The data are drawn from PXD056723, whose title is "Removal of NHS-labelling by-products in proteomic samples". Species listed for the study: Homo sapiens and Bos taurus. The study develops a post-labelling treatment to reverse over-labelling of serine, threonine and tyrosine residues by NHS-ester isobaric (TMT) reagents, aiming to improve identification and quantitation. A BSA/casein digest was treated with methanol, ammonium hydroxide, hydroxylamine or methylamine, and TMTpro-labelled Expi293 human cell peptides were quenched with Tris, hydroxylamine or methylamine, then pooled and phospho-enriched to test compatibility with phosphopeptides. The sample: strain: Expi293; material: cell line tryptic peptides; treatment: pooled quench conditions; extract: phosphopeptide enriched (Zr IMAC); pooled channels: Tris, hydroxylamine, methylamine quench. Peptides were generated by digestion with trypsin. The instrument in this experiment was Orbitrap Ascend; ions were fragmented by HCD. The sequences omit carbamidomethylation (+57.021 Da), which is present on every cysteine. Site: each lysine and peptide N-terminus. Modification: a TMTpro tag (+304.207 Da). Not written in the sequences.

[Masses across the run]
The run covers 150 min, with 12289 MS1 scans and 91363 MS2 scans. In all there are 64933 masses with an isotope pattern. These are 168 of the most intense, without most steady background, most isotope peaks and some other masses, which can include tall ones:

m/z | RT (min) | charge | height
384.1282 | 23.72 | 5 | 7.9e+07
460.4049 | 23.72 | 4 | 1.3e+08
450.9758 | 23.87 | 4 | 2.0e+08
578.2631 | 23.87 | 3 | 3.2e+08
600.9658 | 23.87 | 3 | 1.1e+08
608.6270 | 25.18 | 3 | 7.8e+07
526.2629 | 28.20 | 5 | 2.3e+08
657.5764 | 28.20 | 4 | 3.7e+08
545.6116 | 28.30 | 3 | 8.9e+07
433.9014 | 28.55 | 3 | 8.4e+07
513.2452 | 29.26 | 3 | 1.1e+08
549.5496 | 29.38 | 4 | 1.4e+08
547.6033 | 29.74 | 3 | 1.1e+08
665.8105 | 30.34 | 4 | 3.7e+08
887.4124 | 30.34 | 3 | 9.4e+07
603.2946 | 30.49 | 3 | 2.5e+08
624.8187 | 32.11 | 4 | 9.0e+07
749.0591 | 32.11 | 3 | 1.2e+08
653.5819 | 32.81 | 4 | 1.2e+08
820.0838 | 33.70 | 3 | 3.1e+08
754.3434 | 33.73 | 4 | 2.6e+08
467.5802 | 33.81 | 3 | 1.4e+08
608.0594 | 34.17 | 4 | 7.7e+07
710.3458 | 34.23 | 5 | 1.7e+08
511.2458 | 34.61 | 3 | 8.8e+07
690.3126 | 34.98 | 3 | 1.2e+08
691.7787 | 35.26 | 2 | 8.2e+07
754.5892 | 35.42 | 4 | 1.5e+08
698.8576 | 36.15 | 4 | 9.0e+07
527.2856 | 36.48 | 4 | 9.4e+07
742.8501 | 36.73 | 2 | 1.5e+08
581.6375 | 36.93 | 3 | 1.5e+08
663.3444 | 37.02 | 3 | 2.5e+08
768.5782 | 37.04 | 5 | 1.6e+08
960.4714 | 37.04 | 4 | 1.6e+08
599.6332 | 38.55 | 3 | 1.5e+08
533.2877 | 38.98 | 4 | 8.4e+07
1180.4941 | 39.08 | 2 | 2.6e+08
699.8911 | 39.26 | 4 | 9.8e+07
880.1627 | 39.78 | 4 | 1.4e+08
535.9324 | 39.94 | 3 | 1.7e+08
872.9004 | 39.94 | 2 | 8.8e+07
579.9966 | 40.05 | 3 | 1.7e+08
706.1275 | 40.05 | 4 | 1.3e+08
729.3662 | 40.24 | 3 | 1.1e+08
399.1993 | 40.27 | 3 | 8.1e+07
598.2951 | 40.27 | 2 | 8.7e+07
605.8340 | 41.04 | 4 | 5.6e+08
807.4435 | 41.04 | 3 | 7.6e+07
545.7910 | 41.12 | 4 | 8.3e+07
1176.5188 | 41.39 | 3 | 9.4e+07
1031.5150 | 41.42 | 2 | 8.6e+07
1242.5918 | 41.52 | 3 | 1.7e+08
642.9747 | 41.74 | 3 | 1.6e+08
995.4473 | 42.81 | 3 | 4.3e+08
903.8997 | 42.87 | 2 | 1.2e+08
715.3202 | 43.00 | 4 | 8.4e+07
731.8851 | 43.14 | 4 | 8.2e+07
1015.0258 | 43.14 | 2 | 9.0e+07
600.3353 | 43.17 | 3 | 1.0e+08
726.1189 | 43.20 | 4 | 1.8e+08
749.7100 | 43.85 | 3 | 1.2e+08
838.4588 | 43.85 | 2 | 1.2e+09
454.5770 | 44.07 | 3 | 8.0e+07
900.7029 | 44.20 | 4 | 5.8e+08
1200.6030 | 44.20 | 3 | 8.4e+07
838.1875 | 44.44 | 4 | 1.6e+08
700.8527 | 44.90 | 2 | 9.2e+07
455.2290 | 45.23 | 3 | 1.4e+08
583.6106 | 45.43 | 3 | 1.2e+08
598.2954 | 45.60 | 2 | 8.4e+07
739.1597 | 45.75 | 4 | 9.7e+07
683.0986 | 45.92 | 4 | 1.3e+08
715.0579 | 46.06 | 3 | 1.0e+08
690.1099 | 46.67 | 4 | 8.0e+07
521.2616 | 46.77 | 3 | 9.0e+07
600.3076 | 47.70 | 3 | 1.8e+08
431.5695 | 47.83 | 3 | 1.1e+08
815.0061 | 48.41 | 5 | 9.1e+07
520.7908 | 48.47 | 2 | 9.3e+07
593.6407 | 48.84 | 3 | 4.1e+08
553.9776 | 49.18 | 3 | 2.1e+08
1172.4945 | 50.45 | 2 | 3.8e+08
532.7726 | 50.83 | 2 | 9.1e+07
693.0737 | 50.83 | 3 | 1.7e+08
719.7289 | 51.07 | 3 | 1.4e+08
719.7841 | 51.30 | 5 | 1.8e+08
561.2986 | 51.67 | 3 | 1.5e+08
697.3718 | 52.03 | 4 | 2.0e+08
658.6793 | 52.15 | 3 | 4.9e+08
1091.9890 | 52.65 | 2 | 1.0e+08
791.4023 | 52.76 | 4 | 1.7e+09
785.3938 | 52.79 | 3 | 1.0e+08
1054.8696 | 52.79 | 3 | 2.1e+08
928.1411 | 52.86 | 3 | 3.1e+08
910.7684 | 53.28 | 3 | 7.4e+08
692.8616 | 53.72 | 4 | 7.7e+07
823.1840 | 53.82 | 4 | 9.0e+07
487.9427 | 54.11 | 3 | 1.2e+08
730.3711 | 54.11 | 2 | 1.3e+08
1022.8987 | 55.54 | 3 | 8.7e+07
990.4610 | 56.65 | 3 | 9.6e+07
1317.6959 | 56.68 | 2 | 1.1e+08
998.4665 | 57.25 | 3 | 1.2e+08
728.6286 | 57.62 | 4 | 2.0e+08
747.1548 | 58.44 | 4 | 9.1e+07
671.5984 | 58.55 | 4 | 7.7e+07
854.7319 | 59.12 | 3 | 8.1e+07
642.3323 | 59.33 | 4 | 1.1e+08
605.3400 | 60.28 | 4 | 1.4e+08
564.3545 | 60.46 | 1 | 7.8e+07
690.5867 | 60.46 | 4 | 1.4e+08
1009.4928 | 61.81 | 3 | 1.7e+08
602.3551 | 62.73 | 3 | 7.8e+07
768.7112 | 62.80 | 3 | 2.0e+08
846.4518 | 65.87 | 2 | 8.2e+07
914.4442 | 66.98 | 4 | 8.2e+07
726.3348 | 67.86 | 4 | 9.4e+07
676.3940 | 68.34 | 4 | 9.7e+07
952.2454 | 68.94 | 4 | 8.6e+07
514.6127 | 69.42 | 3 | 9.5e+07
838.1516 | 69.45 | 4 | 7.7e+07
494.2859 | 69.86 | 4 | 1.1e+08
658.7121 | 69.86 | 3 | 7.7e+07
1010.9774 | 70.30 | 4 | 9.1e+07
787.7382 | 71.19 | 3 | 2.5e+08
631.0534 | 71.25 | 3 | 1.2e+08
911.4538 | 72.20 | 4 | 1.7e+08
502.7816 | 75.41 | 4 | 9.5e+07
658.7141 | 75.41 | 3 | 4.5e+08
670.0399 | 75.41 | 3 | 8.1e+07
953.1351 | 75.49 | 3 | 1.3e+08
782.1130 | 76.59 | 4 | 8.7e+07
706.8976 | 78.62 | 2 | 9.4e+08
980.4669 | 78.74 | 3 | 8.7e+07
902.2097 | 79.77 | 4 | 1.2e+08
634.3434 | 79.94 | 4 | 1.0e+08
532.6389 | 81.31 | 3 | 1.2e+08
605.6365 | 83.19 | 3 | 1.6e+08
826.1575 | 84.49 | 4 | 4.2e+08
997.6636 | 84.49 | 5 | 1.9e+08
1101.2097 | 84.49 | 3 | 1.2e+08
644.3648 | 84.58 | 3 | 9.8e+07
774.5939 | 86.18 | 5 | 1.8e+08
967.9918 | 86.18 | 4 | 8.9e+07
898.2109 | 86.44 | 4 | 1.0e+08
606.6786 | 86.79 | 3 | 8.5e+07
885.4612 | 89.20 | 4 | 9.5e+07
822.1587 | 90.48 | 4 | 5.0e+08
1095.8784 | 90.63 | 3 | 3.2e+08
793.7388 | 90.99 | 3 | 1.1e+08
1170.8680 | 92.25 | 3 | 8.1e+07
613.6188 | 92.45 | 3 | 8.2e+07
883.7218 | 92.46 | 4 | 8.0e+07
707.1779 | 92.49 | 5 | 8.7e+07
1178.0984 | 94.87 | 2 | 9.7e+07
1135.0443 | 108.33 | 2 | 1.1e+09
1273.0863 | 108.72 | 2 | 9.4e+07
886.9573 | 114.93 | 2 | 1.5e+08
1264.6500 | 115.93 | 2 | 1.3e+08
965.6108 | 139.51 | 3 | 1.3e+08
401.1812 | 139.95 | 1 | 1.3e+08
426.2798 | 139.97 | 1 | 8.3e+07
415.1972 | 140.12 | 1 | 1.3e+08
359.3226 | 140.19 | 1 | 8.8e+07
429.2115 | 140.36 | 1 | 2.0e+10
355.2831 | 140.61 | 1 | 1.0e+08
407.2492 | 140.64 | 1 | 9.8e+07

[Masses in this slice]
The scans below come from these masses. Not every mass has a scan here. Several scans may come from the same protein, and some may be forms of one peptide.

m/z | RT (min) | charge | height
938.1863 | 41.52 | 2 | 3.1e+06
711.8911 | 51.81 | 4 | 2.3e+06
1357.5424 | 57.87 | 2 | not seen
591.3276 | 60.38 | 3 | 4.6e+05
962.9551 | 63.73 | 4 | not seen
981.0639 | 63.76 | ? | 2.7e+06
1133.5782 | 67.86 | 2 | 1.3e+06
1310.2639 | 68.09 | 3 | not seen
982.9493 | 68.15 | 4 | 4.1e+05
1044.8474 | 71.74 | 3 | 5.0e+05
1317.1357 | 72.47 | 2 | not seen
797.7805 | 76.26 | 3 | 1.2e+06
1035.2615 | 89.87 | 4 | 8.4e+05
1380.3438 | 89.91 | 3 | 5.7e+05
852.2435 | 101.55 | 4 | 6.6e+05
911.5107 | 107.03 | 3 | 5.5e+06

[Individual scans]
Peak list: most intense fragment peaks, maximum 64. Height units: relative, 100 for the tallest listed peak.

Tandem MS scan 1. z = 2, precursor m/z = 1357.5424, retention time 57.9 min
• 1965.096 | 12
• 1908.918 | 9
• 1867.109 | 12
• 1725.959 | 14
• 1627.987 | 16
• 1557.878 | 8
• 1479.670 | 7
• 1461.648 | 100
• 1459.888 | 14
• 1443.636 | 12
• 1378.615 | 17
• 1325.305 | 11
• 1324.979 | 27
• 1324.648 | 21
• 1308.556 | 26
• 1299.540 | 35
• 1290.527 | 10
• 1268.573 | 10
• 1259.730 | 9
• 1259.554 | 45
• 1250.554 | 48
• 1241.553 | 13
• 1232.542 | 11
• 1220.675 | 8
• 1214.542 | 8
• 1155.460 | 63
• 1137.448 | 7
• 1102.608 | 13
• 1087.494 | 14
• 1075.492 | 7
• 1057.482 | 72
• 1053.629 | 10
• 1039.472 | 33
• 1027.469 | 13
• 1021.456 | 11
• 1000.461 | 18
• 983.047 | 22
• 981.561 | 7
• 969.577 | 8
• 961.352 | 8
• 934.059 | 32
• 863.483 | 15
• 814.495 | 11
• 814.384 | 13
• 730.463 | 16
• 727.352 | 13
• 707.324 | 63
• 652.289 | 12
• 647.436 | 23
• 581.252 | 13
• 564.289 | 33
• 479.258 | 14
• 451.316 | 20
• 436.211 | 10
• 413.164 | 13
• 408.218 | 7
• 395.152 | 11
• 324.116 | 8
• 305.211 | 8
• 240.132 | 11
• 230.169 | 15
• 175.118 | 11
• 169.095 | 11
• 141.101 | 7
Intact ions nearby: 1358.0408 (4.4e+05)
Likeliest peptide: GSDYSWSYQT[+79.9663]PPSS[+79.9663]PSSSSSR
Estimated confidence: 0.85
Other candidates: GSDYSWSYQT[+79.9663]PPS[+79.9663]SPSSSSSR (confidence 0.15)
The fragments leave the site open.
Fragment ions, assuming the first: b10-98 at 1461.648; y11-98 at 1057.482; y7 at 707.324; y11 at 1155.460; b8 at 1250.554; b3 at 564.289; prec-98^2+ at 1308.556; b6 at 1000.461; b9 at 1378.615; b7 at 1087.494; b5 at 814.384; b4 at 727.352; y1 at 175.118; b8-18 at 1232.542; y4 at 436.211; y9 at 961.352; intact tag at 305.211; y11-18 at 1137.448

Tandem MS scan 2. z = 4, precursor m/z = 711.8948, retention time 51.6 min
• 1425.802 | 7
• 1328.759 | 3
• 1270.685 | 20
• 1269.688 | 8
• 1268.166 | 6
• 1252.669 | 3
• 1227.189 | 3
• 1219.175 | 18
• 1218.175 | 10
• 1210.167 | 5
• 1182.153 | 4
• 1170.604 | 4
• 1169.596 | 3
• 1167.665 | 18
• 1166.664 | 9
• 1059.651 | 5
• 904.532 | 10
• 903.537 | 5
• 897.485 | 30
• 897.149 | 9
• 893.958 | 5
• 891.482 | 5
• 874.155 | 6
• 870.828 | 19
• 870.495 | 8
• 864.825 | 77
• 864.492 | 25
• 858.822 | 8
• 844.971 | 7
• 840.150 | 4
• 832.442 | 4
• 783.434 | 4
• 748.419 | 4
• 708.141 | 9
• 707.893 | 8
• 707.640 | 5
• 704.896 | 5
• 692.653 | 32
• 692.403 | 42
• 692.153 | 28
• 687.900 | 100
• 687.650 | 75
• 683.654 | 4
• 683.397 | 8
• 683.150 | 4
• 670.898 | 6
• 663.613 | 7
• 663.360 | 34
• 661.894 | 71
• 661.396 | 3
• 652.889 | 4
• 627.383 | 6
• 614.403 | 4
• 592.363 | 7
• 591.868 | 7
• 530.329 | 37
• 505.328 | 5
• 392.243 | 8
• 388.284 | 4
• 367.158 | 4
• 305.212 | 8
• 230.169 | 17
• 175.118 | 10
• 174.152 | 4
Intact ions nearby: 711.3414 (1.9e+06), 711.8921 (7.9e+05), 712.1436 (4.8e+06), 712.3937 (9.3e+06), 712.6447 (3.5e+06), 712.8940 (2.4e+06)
Likeliest peptide: SLANNSINLPYKDLTSEVTR as its M+1 isotope
Estimated confidence: 0.45
Fragment ions: y1 at 175.118; intact tag at 305.212; b1 at 392.243; b6 at 891.482; b2 at 505.328; b10 at 1328.759

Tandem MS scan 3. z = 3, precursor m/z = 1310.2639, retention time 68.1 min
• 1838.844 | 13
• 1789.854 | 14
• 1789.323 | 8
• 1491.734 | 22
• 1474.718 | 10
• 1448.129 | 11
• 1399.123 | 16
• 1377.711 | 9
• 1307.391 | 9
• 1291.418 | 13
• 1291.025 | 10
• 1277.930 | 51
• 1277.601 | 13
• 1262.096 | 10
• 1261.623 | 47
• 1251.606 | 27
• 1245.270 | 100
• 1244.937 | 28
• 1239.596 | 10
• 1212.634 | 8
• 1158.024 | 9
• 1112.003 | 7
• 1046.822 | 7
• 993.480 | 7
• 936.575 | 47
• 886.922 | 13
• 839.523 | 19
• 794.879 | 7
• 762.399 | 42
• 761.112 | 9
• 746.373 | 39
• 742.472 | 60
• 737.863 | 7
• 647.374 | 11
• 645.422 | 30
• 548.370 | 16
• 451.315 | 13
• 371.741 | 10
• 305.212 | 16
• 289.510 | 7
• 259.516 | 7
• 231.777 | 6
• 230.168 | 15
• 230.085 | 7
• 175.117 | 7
Likeliest peptide: RADDFPVRDDPS[+79.9663]DVT[+79.9663]DEDEGPAEPPPPPK
Estimated confidence: 0.90
Fragment ions: y4 at 742.472; prec-98^3+ M+1 at 1277.930; y6 at 936.575; b4 at 762.399; b10^2+ at 746.373; y3 at 645.422; b10 at 1491.734; y5 at 839.523; y2 at 548.370; intact tag at 305.212; y1 at 451.315; prec-98^3+ at 1277.601; b13-98^2+ at 886.922; b3 at 647.374; b10-17 at 1474.718; y4^2+ at 371.741; b10-17^2+ at 737.863

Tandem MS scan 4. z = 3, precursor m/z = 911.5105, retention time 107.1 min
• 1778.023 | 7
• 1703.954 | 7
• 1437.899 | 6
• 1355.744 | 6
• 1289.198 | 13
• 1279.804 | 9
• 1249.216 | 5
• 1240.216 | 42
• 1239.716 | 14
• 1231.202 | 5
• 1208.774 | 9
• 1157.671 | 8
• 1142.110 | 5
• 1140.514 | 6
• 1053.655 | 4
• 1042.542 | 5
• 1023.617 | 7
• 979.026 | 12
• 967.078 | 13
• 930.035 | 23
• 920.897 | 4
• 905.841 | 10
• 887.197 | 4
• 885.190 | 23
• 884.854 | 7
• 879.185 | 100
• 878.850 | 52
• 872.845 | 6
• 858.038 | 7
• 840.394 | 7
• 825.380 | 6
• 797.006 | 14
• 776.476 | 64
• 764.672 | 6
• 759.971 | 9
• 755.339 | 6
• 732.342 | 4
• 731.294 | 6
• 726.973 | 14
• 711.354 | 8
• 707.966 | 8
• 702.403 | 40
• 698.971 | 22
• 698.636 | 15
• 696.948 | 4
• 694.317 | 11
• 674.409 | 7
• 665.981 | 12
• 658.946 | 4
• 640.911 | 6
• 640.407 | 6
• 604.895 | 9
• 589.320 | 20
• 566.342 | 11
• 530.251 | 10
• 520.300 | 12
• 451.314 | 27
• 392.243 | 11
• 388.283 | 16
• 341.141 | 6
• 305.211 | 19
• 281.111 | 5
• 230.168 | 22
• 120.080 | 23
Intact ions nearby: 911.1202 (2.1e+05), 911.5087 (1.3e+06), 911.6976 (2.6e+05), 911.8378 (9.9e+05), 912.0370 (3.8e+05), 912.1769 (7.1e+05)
Likeliest peptide: SQS[+79.9663]LPGADSLLAKPIDK
Estimated confidence: 0.99
Fragment ions: prec-98^3+ M+1 at 879.185; y4 at 776.476; prec-98^3+ at 878.850; b4-98 at 702.403; y1 at 451.314; b13-98^2+ at 930.035; b3-98 at 589.320; intact tag at 305.211; y9^2+ at 797.006; y13^2+ at 967.078; b13^2+ at 979.026; b2 at 520.300; y2 at 566.342; b1 at 392.243; prec-17^3+ at 905.841; y6 at 1279.804; y5^2+ at 604.895; y5 at 1208.774; y14^2+ at 1023.617; y6^2+ M+1 at 640.911; b11-98 at 1355.744; b8 at 1140.514; y6^2+ at 640.407; internal PGAD at 341.141; b8-98 at 1042.542; y7^2+ at 696.948

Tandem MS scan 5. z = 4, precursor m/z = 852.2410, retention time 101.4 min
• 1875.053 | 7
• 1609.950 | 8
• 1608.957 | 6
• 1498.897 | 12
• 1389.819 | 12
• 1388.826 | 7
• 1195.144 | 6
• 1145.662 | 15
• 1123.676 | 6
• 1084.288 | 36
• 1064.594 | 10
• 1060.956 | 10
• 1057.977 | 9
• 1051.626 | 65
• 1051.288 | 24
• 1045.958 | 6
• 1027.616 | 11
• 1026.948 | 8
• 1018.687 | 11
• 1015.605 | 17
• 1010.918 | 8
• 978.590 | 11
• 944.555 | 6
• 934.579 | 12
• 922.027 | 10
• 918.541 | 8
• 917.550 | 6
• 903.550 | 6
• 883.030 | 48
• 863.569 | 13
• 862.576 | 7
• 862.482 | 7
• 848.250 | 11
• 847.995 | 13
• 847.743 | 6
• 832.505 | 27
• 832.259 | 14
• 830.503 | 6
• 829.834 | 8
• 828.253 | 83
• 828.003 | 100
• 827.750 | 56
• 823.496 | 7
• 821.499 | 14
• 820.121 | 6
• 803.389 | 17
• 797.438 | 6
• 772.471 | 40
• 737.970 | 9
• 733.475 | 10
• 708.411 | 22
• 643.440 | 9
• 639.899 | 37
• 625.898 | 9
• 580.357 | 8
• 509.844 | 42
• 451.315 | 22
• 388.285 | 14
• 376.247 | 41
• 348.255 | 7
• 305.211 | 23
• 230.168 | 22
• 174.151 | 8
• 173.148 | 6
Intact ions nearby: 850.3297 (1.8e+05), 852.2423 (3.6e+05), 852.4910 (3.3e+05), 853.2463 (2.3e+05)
Likeliest peptide: APLKPYPVS[+79.9663]PSDKVLIQEK
Estimated confidence: 0.99
Fragment ions: prec-98^4+ M+1 at 828.003; prec-98^4+ M+2 at 828.253; prec-98^4+ at 827.750; y10^2+ at 883.030; b4^2+ at 509.844; b1 at 376.247; b9-98^2+ at 772.471; b6^2+ at 639.899; intact tag at 305.211; y1 at 451.315; y3 at 708.411; y13-98^2+ at 1015.605; y15-98^2+ at 1145.662; y4 at 821.499; prec-17^4+ at 847.995; y5 at 934.579; prec-17^4+ M+1 at 848.250; b4 at 1018.687; y13^2+ at 1064.594; y7^2+ at 733.475; b12-98^2+ at 922.027; internal PLK at 643.440; y2 at 580.357; y18^3+ at 1010.918; a1 at 348.255; internal PLKPY at 903.550; prec-18^4+ at 847.743; y5-17 at 917.550

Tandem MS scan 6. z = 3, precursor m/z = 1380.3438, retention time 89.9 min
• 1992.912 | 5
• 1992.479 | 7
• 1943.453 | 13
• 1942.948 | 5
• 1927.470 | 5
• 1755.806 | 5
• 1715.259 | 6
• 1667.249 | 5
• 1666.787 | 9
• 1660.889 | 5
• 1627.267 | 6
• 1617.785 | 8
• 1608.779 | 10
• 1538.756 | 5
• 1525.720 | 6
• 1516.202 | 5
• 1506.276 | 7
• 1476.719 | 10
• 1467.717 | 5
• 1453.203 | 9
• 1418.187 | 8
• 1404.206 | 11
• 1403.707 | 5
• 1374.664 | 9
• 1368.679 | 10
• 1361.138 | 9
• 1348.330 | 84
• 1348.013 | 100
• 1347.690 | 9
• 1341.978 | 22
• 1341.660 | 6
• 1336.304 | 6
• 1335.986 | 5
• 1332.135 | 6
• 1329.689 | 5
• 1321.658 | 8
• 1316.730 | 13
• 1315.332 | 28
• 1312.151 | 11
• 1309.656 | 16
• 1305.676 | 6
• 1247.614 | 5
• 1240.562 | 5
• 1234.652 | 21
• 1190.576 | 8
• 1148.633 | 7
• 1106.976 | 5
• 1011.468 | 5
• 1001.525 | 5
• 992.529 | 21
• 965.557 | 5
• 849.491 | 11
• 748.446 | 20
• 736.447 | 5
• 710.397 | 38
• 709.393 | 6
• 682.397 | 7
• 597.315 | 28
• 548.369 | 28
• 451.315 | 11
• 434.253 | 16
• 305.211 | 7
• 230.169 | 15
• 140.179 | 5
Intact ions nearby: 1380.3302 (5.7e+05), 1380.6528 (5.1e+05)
Likeliest peptide: EREN[+0.9840]S[+79.9663]ESKEEDVEIDIELAPGDQTSTPK
Estimated confidence: 0.55
Other candidates: ERENS[+79.9663]ESKEEDVEIDIELAPGDQTSTPK as its M+1 isotope (confidence 0.20); ERENSES[+79.9663]KEEDVEIDIELAPGDQTSTPK as its M+1 isotope (confidence 0.15)
Fragment ions, assuming the first: y2 at 548.369; y9 at 1234.652; b1 at 434.253; b19-98^2+ at 1404.206; b17-98^2+ at 1312.151; y1 at 451.315; b18-98^2+ at 1368.679; b17^2+ at 1361.138; prec-98^3+ at 1347.690; b19^2+ at 1453.203; prec-17^3+ at 1374.664; intact tag at 305.211; y10 at 1305.676; b22-98^2+ at 1538.756; b16-98^2+ at 1247.614; y4 at 736.447; y13 at 1660.889; y6 at 965.557

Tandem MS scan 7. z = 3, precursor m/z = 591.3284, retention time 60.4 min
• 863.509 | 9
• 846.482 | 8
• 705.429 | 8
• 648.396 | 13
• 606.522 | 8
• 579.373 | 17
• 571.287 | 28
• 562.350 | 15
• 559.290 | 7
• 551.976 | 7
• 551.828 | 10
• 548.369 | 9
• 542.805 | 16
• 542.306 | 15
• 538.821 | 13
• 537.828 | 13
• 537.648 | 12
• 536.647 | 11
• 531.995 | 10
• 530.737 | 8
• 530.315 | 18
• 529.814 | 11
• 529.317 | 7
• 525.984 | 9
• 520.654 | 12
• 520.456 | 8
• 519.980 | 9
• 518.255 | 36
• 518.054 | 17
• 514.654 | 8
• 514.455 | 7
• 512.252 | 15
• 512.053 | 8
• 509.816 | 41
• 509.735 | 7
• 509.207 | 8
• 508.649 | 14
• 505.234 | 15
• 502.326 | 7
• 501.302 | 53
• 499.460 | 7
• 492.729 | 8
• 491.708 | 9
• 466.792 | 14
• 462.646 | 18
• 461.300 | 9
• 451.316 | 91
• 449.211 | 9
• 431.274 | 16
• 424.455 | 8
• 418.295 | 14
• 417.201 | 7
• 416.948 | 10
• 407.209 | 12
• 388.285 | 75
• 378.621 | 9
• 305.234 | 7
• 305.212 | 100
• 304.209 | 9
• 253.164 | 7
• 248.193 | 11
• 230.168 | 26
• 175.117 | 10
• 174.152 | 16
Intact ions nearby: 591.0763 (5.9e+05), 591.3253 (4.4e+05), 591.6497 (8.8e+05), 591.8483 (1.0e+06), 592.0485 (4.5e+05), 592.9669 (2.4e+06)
Likeliest peptide: unidentified

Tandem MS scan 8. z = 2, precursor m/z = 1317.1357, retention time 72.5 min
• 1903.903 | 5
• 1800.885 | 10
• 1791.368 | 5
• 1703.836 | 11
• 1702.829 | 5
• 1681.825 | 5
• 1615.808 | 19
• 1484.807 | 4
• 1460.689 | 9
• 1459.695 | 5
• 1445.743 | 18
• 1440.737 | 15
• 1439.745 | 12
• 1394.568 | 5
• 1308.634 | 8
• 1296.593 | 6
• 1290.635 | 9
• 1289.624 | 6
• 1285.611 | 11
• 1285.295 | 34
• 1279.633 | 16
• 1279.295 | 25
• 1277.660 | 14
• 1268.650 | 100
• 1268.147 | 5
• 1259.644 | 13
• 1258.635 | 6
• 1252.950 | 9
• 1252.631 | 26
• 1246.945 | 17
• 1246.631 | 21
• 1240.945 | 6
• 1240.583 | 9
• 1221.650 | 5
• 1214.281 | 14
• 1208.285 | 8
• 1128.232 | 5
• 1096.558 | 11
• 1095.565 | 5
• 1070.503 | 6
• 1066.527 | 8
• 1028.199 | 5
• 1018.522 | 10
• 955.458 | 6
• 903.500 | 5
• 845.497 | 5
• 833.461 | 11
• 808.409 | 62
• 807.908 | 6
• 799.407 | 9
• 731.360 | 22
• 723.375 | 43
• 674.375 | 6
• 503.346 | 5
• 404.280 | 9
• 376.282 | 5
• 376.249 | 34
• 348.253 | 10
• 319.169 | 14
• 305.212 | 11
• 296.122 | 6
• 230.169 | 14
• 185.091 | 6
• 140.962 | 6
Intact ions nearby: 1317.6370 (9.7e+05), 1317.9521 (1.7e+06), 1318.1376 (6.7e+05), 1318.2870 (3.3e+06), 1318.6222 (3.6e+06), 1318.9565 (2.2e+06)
Likeliest peptide: VVNTDHGS[+79.9663]PEQLQIPVTDSGR
Estimated confidence: 0.90
Fragment ions: y7 at 731.360; y13 M+1 at 1440.737; y3 at 319.169; y13 at 1439.745; b5 at 833.461; b8-98 at 1096.558; intact tag at 305.212; b1 at 404.280; prec-17^2+ at 1308.634; y16-98 at 1702.829; prec-98^2+ at 1268.147; b2 at 503.346; a1 at 376.282

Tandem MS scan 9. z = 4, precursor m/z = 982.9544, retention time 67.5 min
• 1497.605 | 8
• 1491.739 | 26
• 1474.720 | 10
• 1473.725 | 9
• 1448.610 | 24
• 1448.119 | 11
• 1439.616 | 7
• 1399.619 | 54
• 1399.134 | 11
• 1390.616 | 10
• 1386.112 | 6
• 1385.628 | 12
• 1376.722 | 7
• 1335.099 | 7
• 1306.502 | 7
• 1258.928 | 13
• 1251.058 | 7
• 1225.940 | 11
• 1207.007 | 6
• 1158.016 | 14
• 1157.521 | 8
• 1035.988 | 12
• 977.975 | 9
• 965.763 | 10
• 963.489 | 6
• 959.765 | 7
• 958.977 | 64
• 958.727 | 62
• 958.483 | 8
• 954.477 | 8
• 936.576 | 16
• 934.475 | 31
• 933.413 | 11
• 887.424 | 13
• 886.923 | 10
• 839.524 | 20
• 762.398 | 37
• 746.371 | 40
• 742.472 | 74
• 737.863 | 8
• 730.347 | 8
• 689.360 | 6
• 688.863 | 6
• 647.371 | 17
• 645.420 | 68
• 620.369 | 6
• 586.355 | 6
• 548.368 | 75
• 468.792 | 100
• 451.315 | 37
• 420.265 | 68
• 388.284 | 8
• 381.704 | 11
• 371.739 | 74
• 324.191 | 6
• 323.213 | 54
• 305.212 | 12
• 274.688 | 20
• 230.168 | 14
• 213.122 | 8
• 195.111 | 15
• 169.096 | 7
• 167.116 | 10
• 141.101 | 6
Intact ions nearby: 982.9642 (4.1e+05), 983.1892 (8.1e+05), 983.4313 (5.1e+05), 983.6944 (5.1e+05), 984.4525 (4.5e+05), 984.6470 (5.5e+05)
Same neutral mass as scan 3, in a different charge state. Shared peaks include scan 3's b10^2+, y1, y2, y3, y4, y4^2+, y5 and y6.
Likeliest peptide: RADDFPVRDDPS[+79.9663]DVT[+79.9663]DEDEGPAEPPPPPK
Estimated confidence: 0.90
Fragment ions: y6^2+ at 468.792; y2 at 548.368; y4 at 742.472; y4^2+ at 371.739; y5^2+ at 420.265; y3 at 645.420; y3^2+ at 323.213; b10^2+ at 746.371; b4 at 762.398; y1 at 451.315; b10 at 1491.739; y5 at 839.524; y2^2+ at 274.688; b3 at 647.371; y6 at 936.576; internal PP at 195.111; b13-98^2+ M+1 at 887.424; intact tag at 305.212; b4^2+ at 381.704; b13-98^2+ at 886.923; internal PP-28 at 167.116; b10-17 at 1474.720; b10-18 at 1473.725; b10-17^2+ at 737.863; b9 at 1376.722; internal PA at 169.096; b3^2+ at 324.191; b9^2+ M+1 at 689.360; b9^2+ at 688.863; internal PA-28 at 141.101

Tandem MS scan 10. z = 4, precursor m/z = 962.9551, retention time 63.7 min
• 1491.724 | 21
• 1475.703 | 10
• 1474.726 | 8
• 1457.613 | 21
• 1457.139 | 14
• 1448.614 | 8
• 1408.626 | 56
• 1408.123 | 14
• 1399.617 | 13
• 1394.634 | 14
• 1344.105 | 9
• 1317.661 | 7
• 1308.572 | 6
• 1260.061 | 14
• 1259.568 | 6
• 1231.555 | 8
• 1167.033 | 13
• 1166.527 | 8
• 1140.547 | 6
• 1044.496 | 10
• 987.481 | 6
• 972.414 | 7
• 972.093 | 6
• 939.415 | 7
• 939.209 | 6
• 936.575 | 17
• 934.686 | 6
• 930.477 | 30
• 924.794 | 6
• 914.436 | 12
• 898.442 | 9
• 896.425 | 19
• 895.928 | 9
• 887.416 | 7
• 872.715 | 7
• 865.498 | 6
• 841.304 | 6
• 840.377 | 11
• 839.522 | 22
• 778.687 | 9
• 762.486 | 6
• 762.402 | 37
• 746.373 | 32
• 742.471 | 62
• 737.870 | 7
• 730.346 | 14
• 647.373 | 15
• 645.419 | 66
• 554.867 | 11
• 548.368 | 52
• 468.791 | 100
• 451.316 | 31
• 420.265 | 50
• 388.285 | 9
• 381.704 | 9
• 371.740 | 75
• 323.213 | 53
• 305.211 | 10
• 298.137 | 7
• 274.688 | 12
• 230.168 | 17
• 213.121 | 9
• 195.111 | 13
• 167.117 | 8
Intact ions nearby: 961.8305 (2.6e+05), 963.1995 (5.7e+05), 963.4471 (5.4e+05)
Against scan 3, this peptide measures about 79.98 Da lighter. Recurring here: scan 3's b10^2+, y1, y2, y3, y4, y4^2+, y5 and y6.
Likeliest peptide: RADDFPVRDDPSDVT[+79.9663]DEDEGPAEPPPPPK
Estimated confidence: 0.75
Other candidates: RADDFPVRDDPS[+79.9663]DVTDEDEGPAEPPPPPK (confidence 0.15)
The fragments leave the site open.
Fragment ions, assuming the first: y6^2+ at 468.791; y4^2+ at 371.740; y3 at 645.419; y4 at 742.471; y3^2+ at 323.213; y2 at 548.368; y5^2+ at 420.265; b4 at 762.402; b10^2+ at 746.373; y1 at 451.316; y5 at 839.522; b10 at 1491.724; y6 at 936.575; b3 at 647.373; b20-98^2+ M+1 at 1260.061; b23-98^2+ at 1408.123; b18-98^2+ M+1 at 1167.033; internal PP at 195.111; y2^2+ at 274.688; b16-98^2+ at 1044.496; intact tag at 305.211; b4^2+ at 381.704; b13^2+ at 895.928; b10-17 at 1474.726; internal PP-28 at 167.117; b18-98^2+ at 1166.527; internal PAE at 298.137; b13-17^2+ at 887.416; b20-98^2+ at 1259.568

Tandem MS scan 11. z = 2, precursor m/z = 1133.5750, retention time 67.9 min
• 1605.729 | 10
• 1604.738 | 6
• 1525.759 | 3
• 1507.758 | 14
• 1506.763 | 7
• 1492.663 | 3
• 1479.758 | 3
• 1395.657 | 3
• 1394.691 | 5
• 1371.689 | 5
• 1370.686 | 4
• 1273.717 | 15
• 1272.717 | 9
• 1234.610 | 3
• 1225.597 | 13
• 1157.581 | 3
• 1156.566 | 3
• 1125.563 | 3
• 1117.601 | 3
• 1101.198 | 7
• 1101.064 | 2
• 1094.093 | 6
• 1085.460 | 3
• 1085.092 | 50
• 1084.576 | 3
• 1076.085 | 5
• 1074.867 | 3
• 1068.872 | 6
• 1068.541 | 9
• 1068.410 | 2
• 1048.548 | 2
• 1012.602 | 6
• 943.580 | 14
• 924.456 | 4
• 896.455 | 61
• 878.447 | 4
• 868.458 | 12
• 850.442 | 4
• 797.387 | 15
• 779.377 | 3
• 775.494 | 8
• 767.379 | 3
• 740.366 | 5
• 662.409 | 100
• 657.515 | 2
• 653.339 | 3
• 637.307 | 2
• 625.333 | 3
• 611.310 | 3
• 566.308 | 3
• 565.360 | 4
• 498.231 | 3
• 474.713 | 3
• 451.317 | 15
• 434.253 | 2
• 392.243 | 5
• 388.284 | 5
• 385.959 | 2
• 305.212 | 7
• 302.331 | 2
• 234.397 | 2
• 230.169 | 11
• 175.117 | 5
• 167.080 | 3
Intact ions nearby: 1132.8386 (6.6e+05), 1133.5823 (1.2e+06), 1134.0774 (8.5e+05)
Likeliest peptide: SSSSSGVPYS[+79.9663]PAIPNK
Estimated confidence: 0.99
Fragment ions: y3 at 662.409; b7 at 896.455; b6 at 797.387; y1 at 451.317; y6 at 943.580; b10-98 at 1225.597; a7 at 868.458; b13 M+1 at 1605.729; y9-98 at 1272.717; y4 at 775.494; intact tag at 305.212; b13-98 at 1506.763; y7-98 at 1012.602; b13 at 1604.738; y9 M+1 at 1371.689; b1 at 392.243; b5 at 740.366; b7-18 at 878.447; y9 at 1370.686; y2 at 565.360; prec-98^2+ at 1084.576; b9 at 1156.566; b4 at 653.339; b3 at 566.308; b6-18 at 779.377

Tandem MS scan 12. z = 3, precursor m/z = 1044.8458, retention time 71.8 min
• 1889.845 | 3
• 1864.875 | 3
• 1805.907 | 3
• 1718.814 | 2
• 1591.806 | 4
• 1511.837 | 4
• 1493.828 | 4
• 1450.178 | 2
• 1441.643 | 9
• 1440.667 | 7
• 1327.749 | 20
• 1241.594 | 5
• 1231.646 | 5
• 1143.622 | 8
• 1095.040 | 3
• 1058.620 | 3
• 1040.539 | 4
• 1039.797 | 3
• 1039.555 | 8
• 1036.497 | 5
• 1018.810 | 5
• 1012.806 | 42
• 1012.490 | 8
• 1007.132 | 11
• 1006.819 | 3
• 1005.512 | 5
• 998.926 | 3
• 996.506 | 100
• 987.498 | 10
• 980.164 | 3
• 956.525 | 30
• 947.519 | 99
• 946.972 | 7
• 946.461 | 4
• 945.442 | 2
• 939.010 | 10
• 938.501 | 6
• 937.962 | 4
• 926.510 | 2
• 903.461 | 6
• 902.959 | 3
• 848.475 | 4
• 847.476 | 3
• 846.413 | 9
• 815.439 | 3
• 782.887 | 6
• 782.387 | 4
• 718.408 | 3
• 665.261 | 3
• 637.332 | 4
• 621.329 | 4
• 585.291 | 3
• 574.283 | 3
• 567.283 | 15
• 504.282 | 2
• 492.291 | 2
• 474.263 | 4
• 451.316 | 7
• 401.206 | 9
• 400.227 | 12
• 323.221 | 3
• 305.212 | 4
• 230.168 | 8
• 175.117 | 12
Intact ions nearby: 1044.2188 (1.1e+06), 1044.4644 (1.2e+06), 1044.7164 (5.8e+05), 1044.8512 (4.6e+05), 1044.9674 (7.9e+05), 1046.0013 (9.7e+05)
Likeliest peptide: MKDCEYQQISPGAAPLPAS[+79.9663]PGAR
Estimated confidence: 0.90
Fragment ions: y1 at 175.117; y4 at 400.227; b8^2+ at 846.413; b9^2+ M+1 at 903.461; b7^2+ M+1 at 782.887; y13 at 1241.594; intact tag at 305.212; b10^2+ at 946.461; b7^2+ at 782.387; y7-98 at 637.332; b10-17^2+ at 937.962; y9-98 at 847.476; b9^2+ at 902.959; b3^2+ at 492.291; y9 at 945.442

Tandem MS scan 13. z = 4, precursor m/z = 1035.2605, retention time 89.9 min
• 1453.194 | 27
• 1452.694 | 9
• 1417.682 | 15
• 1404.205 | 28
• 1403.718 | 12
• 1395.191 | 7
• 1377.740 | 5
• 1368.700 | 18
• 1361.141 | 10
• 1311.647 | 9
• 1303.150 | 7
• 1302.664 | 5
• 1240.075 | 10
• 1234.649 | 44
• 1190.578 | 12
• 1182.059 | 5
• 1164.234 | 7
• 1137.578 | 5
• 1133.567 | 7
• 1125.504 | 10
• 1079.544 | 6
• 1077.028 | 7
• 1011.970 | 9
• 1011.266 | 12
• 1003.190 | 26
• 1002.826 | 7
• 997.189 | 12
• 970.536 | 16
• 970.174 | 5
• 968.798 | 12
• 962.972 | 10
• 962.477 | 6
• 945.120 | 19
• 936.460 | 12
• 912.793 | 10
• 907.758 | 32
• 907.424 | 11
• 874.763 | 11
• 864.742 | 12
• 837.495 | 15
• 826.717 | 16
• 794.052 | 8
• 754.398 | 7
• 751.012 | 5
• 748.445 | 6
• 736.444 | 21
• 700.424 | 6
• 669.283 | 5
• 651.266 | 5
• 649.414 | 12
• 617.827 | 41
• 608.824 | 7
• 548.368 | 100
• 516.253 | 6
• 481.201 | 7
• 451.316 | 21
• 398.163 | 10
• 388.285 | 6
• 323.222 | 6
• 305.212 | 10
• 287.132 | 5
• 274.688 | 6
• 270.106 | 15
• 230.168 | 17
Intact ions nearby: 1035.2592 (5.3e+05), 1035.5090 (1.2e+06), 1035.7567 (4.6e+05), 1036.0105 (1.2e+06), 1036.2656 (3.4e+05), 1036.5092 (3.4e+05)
Likeliest peptide: ERENS[+79.9663]ESKEEDVEIDIELAPGDQTSTPK
Estimated confidence: 0.80
Other candidates: ERENSES[+79.9663]KEEDVEIDIELAPGDQTSTPK (confidence 0.10)
The fragments leave the site open.
Fragment ions, assuming the first: y2 at 548.368; y9 at 1234.649; y9^2+ at 617.827; b17^3+ M+1 at 907.758; b19^2+ M+1 at 1453.194; y1 at 451.316; y4 at 736.444; b18^3+ at 945.120; b15^3+ at 826.717; y5 at 837.495; internal PGD at 270.106; y3 at 649.414; b19-98^2+ at 1403.718; b15-98^2+ at 1190.578; b19^3+ at 968.798; b17^3+ at 907.424; internal PGDQ at 398.163; b11-98^2+ M+1 at 962.972; b13^2+ at 1125.504; intact tag at 305.212; b19^2+ at 1452.694; b17-98^2+ at 1311.647; y9-18^2+ at 608.824; b11-98^2+ at 962.477; y2^2+ at 274.688; b6-98^2+ at 516.253; b14^2+ at 1182.059

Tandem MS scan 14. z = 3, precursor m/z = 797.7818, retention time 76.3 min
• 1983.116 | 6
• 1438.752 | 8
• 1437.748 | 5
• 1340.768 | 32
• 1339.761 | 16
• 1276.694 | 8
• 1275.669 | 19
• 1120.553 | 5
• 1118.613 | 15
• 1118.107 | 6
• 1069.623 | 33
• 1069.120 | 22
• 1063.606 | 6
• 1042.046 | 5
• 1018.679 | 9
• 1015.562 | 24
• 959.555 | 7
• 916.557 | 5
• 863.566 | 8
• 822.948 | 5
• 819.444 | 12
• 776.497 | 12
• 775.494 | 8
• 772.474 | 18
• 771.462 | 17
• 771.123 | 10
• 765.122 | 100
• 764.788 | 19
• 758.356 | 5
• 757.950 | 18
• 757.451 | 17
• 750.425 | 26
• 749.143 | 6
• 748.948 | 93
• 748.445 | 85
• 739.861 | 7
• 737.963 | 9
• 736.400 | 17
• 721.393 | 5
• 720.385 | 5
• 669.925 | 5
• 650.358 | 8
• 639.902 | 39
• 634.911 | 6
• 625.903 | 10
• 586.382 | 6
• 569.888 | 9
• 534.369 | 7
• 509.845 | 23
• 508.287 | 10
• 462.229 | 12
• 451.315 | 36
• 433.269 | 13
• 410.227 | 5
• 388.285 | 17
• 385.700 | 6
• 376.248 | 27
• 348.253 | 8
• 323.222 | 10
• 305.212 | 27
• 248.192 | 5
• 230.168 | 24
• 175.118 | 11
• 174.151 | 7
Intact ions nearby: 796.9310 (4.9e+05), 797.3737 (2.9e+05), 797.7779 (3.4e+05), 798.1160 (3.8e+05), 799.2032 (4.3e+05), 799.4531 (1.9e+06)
Compared with scan 5, this peptide measures about 1014.61 Da lighter. Recurring here: scan 5's b1, b4, b4^2+, b6^2+ and y1.
Likeliest peptide: APLKPYPVS[+79.9663]PSDK
Estimated confidence: 0.99
Fragment ions: prec-98^3+ at 765.122; b6^2+ at 639.902; y1 at 451.315; intact tag at 305.212; b1 at 376.248; y4 at 750.425; y7-98 at 1015.562; b4^2+ at 509.845; y9-98 at 1275.669; b9-98^2+ at 772.474; y5-98 at 819.444; y7-98^2+ at 508.287; b8^2+ at 737.963; b4 at 1018.679; a1 at 348.253; y12-98^2+ at 959.555; b3 at 586.382; y5-98^2+ at 410.227

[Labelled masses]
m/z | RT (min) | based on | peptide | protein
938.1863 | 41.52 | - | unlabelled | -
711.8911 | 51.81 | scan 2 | SLANNSINLPYKDLTSEVTR as its M+1 isotope (only a guess) | -
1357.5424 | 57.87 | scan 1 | GSDYSWSYQT[+79.9663]PPSS[+79.9663]PSSSSSR (site uncertain) | MTSS2
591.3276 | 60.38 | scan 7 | unlabelled | -
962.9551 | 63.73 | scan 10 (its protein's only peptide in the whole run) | RADDFPVRDDPSDVT[+79.9663]DEDEGPAEPPPPPK (site uncertain) | RABL6 (rests on one peptide)
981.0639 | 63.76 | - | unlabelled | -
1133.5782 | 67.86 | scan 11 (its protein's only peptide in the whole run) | SSSSSGVPYS[+79.9663]PAIPNK | EXOC7 (rests on one peptide)
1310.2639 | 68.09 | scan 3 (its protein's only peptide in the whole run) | RADDFPVRDDPS[+79.9663]DVT[+79.9663]DEDEGPAEPPPPPK | RABL6 (rests on one peptide)
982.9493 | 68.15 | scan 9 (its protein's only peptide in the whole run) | RADDFPVRDDPS[+79.9663]DVT[+79.9663]DEDEGPAEPPPPPK | RABL6 (rests on one peptide)
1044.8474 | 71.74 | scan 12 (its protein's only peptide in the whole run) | MKDCEYQQISPGAAPLPAS[+79.9663]PGAR | ZDHHC18 (rests on one peptide)
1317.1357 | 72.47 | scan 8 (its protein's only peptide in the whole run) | VVNTDHGS[+79.9663]PEQLQIPVTDSGR | SDE2 (rests on one peptide)
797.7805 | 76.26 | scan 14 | APLKPYPVS[+79.9663]PSDK | IARS1
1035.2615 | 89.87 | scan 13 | ERENS[+79.9663]ESKEEDVEIDIELAPGDQTSTPK (site uncertain) | TRRAP
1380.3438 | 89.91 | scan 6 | EREN[+0.9840]S[+79.9663]ESKEEDVEIDIELAPGDQTSTPK (modification uncertain) | TRRAP
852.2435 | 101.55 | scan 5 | APLKPYPVS[+79.9663]PSDKVLIQEK | IARS1
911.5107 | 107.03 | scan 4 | SQS[+79.9663]LPGADSLLAKPIDK | TRRAP

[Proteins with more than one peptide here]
- Scans 4, 6 and 13: 2 peptides of Transformation/transcription domain-associated protein (TRRAP, Q9Y4A5). These scans cover residues 2075-2091 and 2548-2575 of its 3859 residues.
- Scans 5 and 14: 2 peptides of Isoleucine--tRNA ligase, cytoplasmic (IARS1, P41252). These scans cover residues 1039-1057 of its 1262 residues.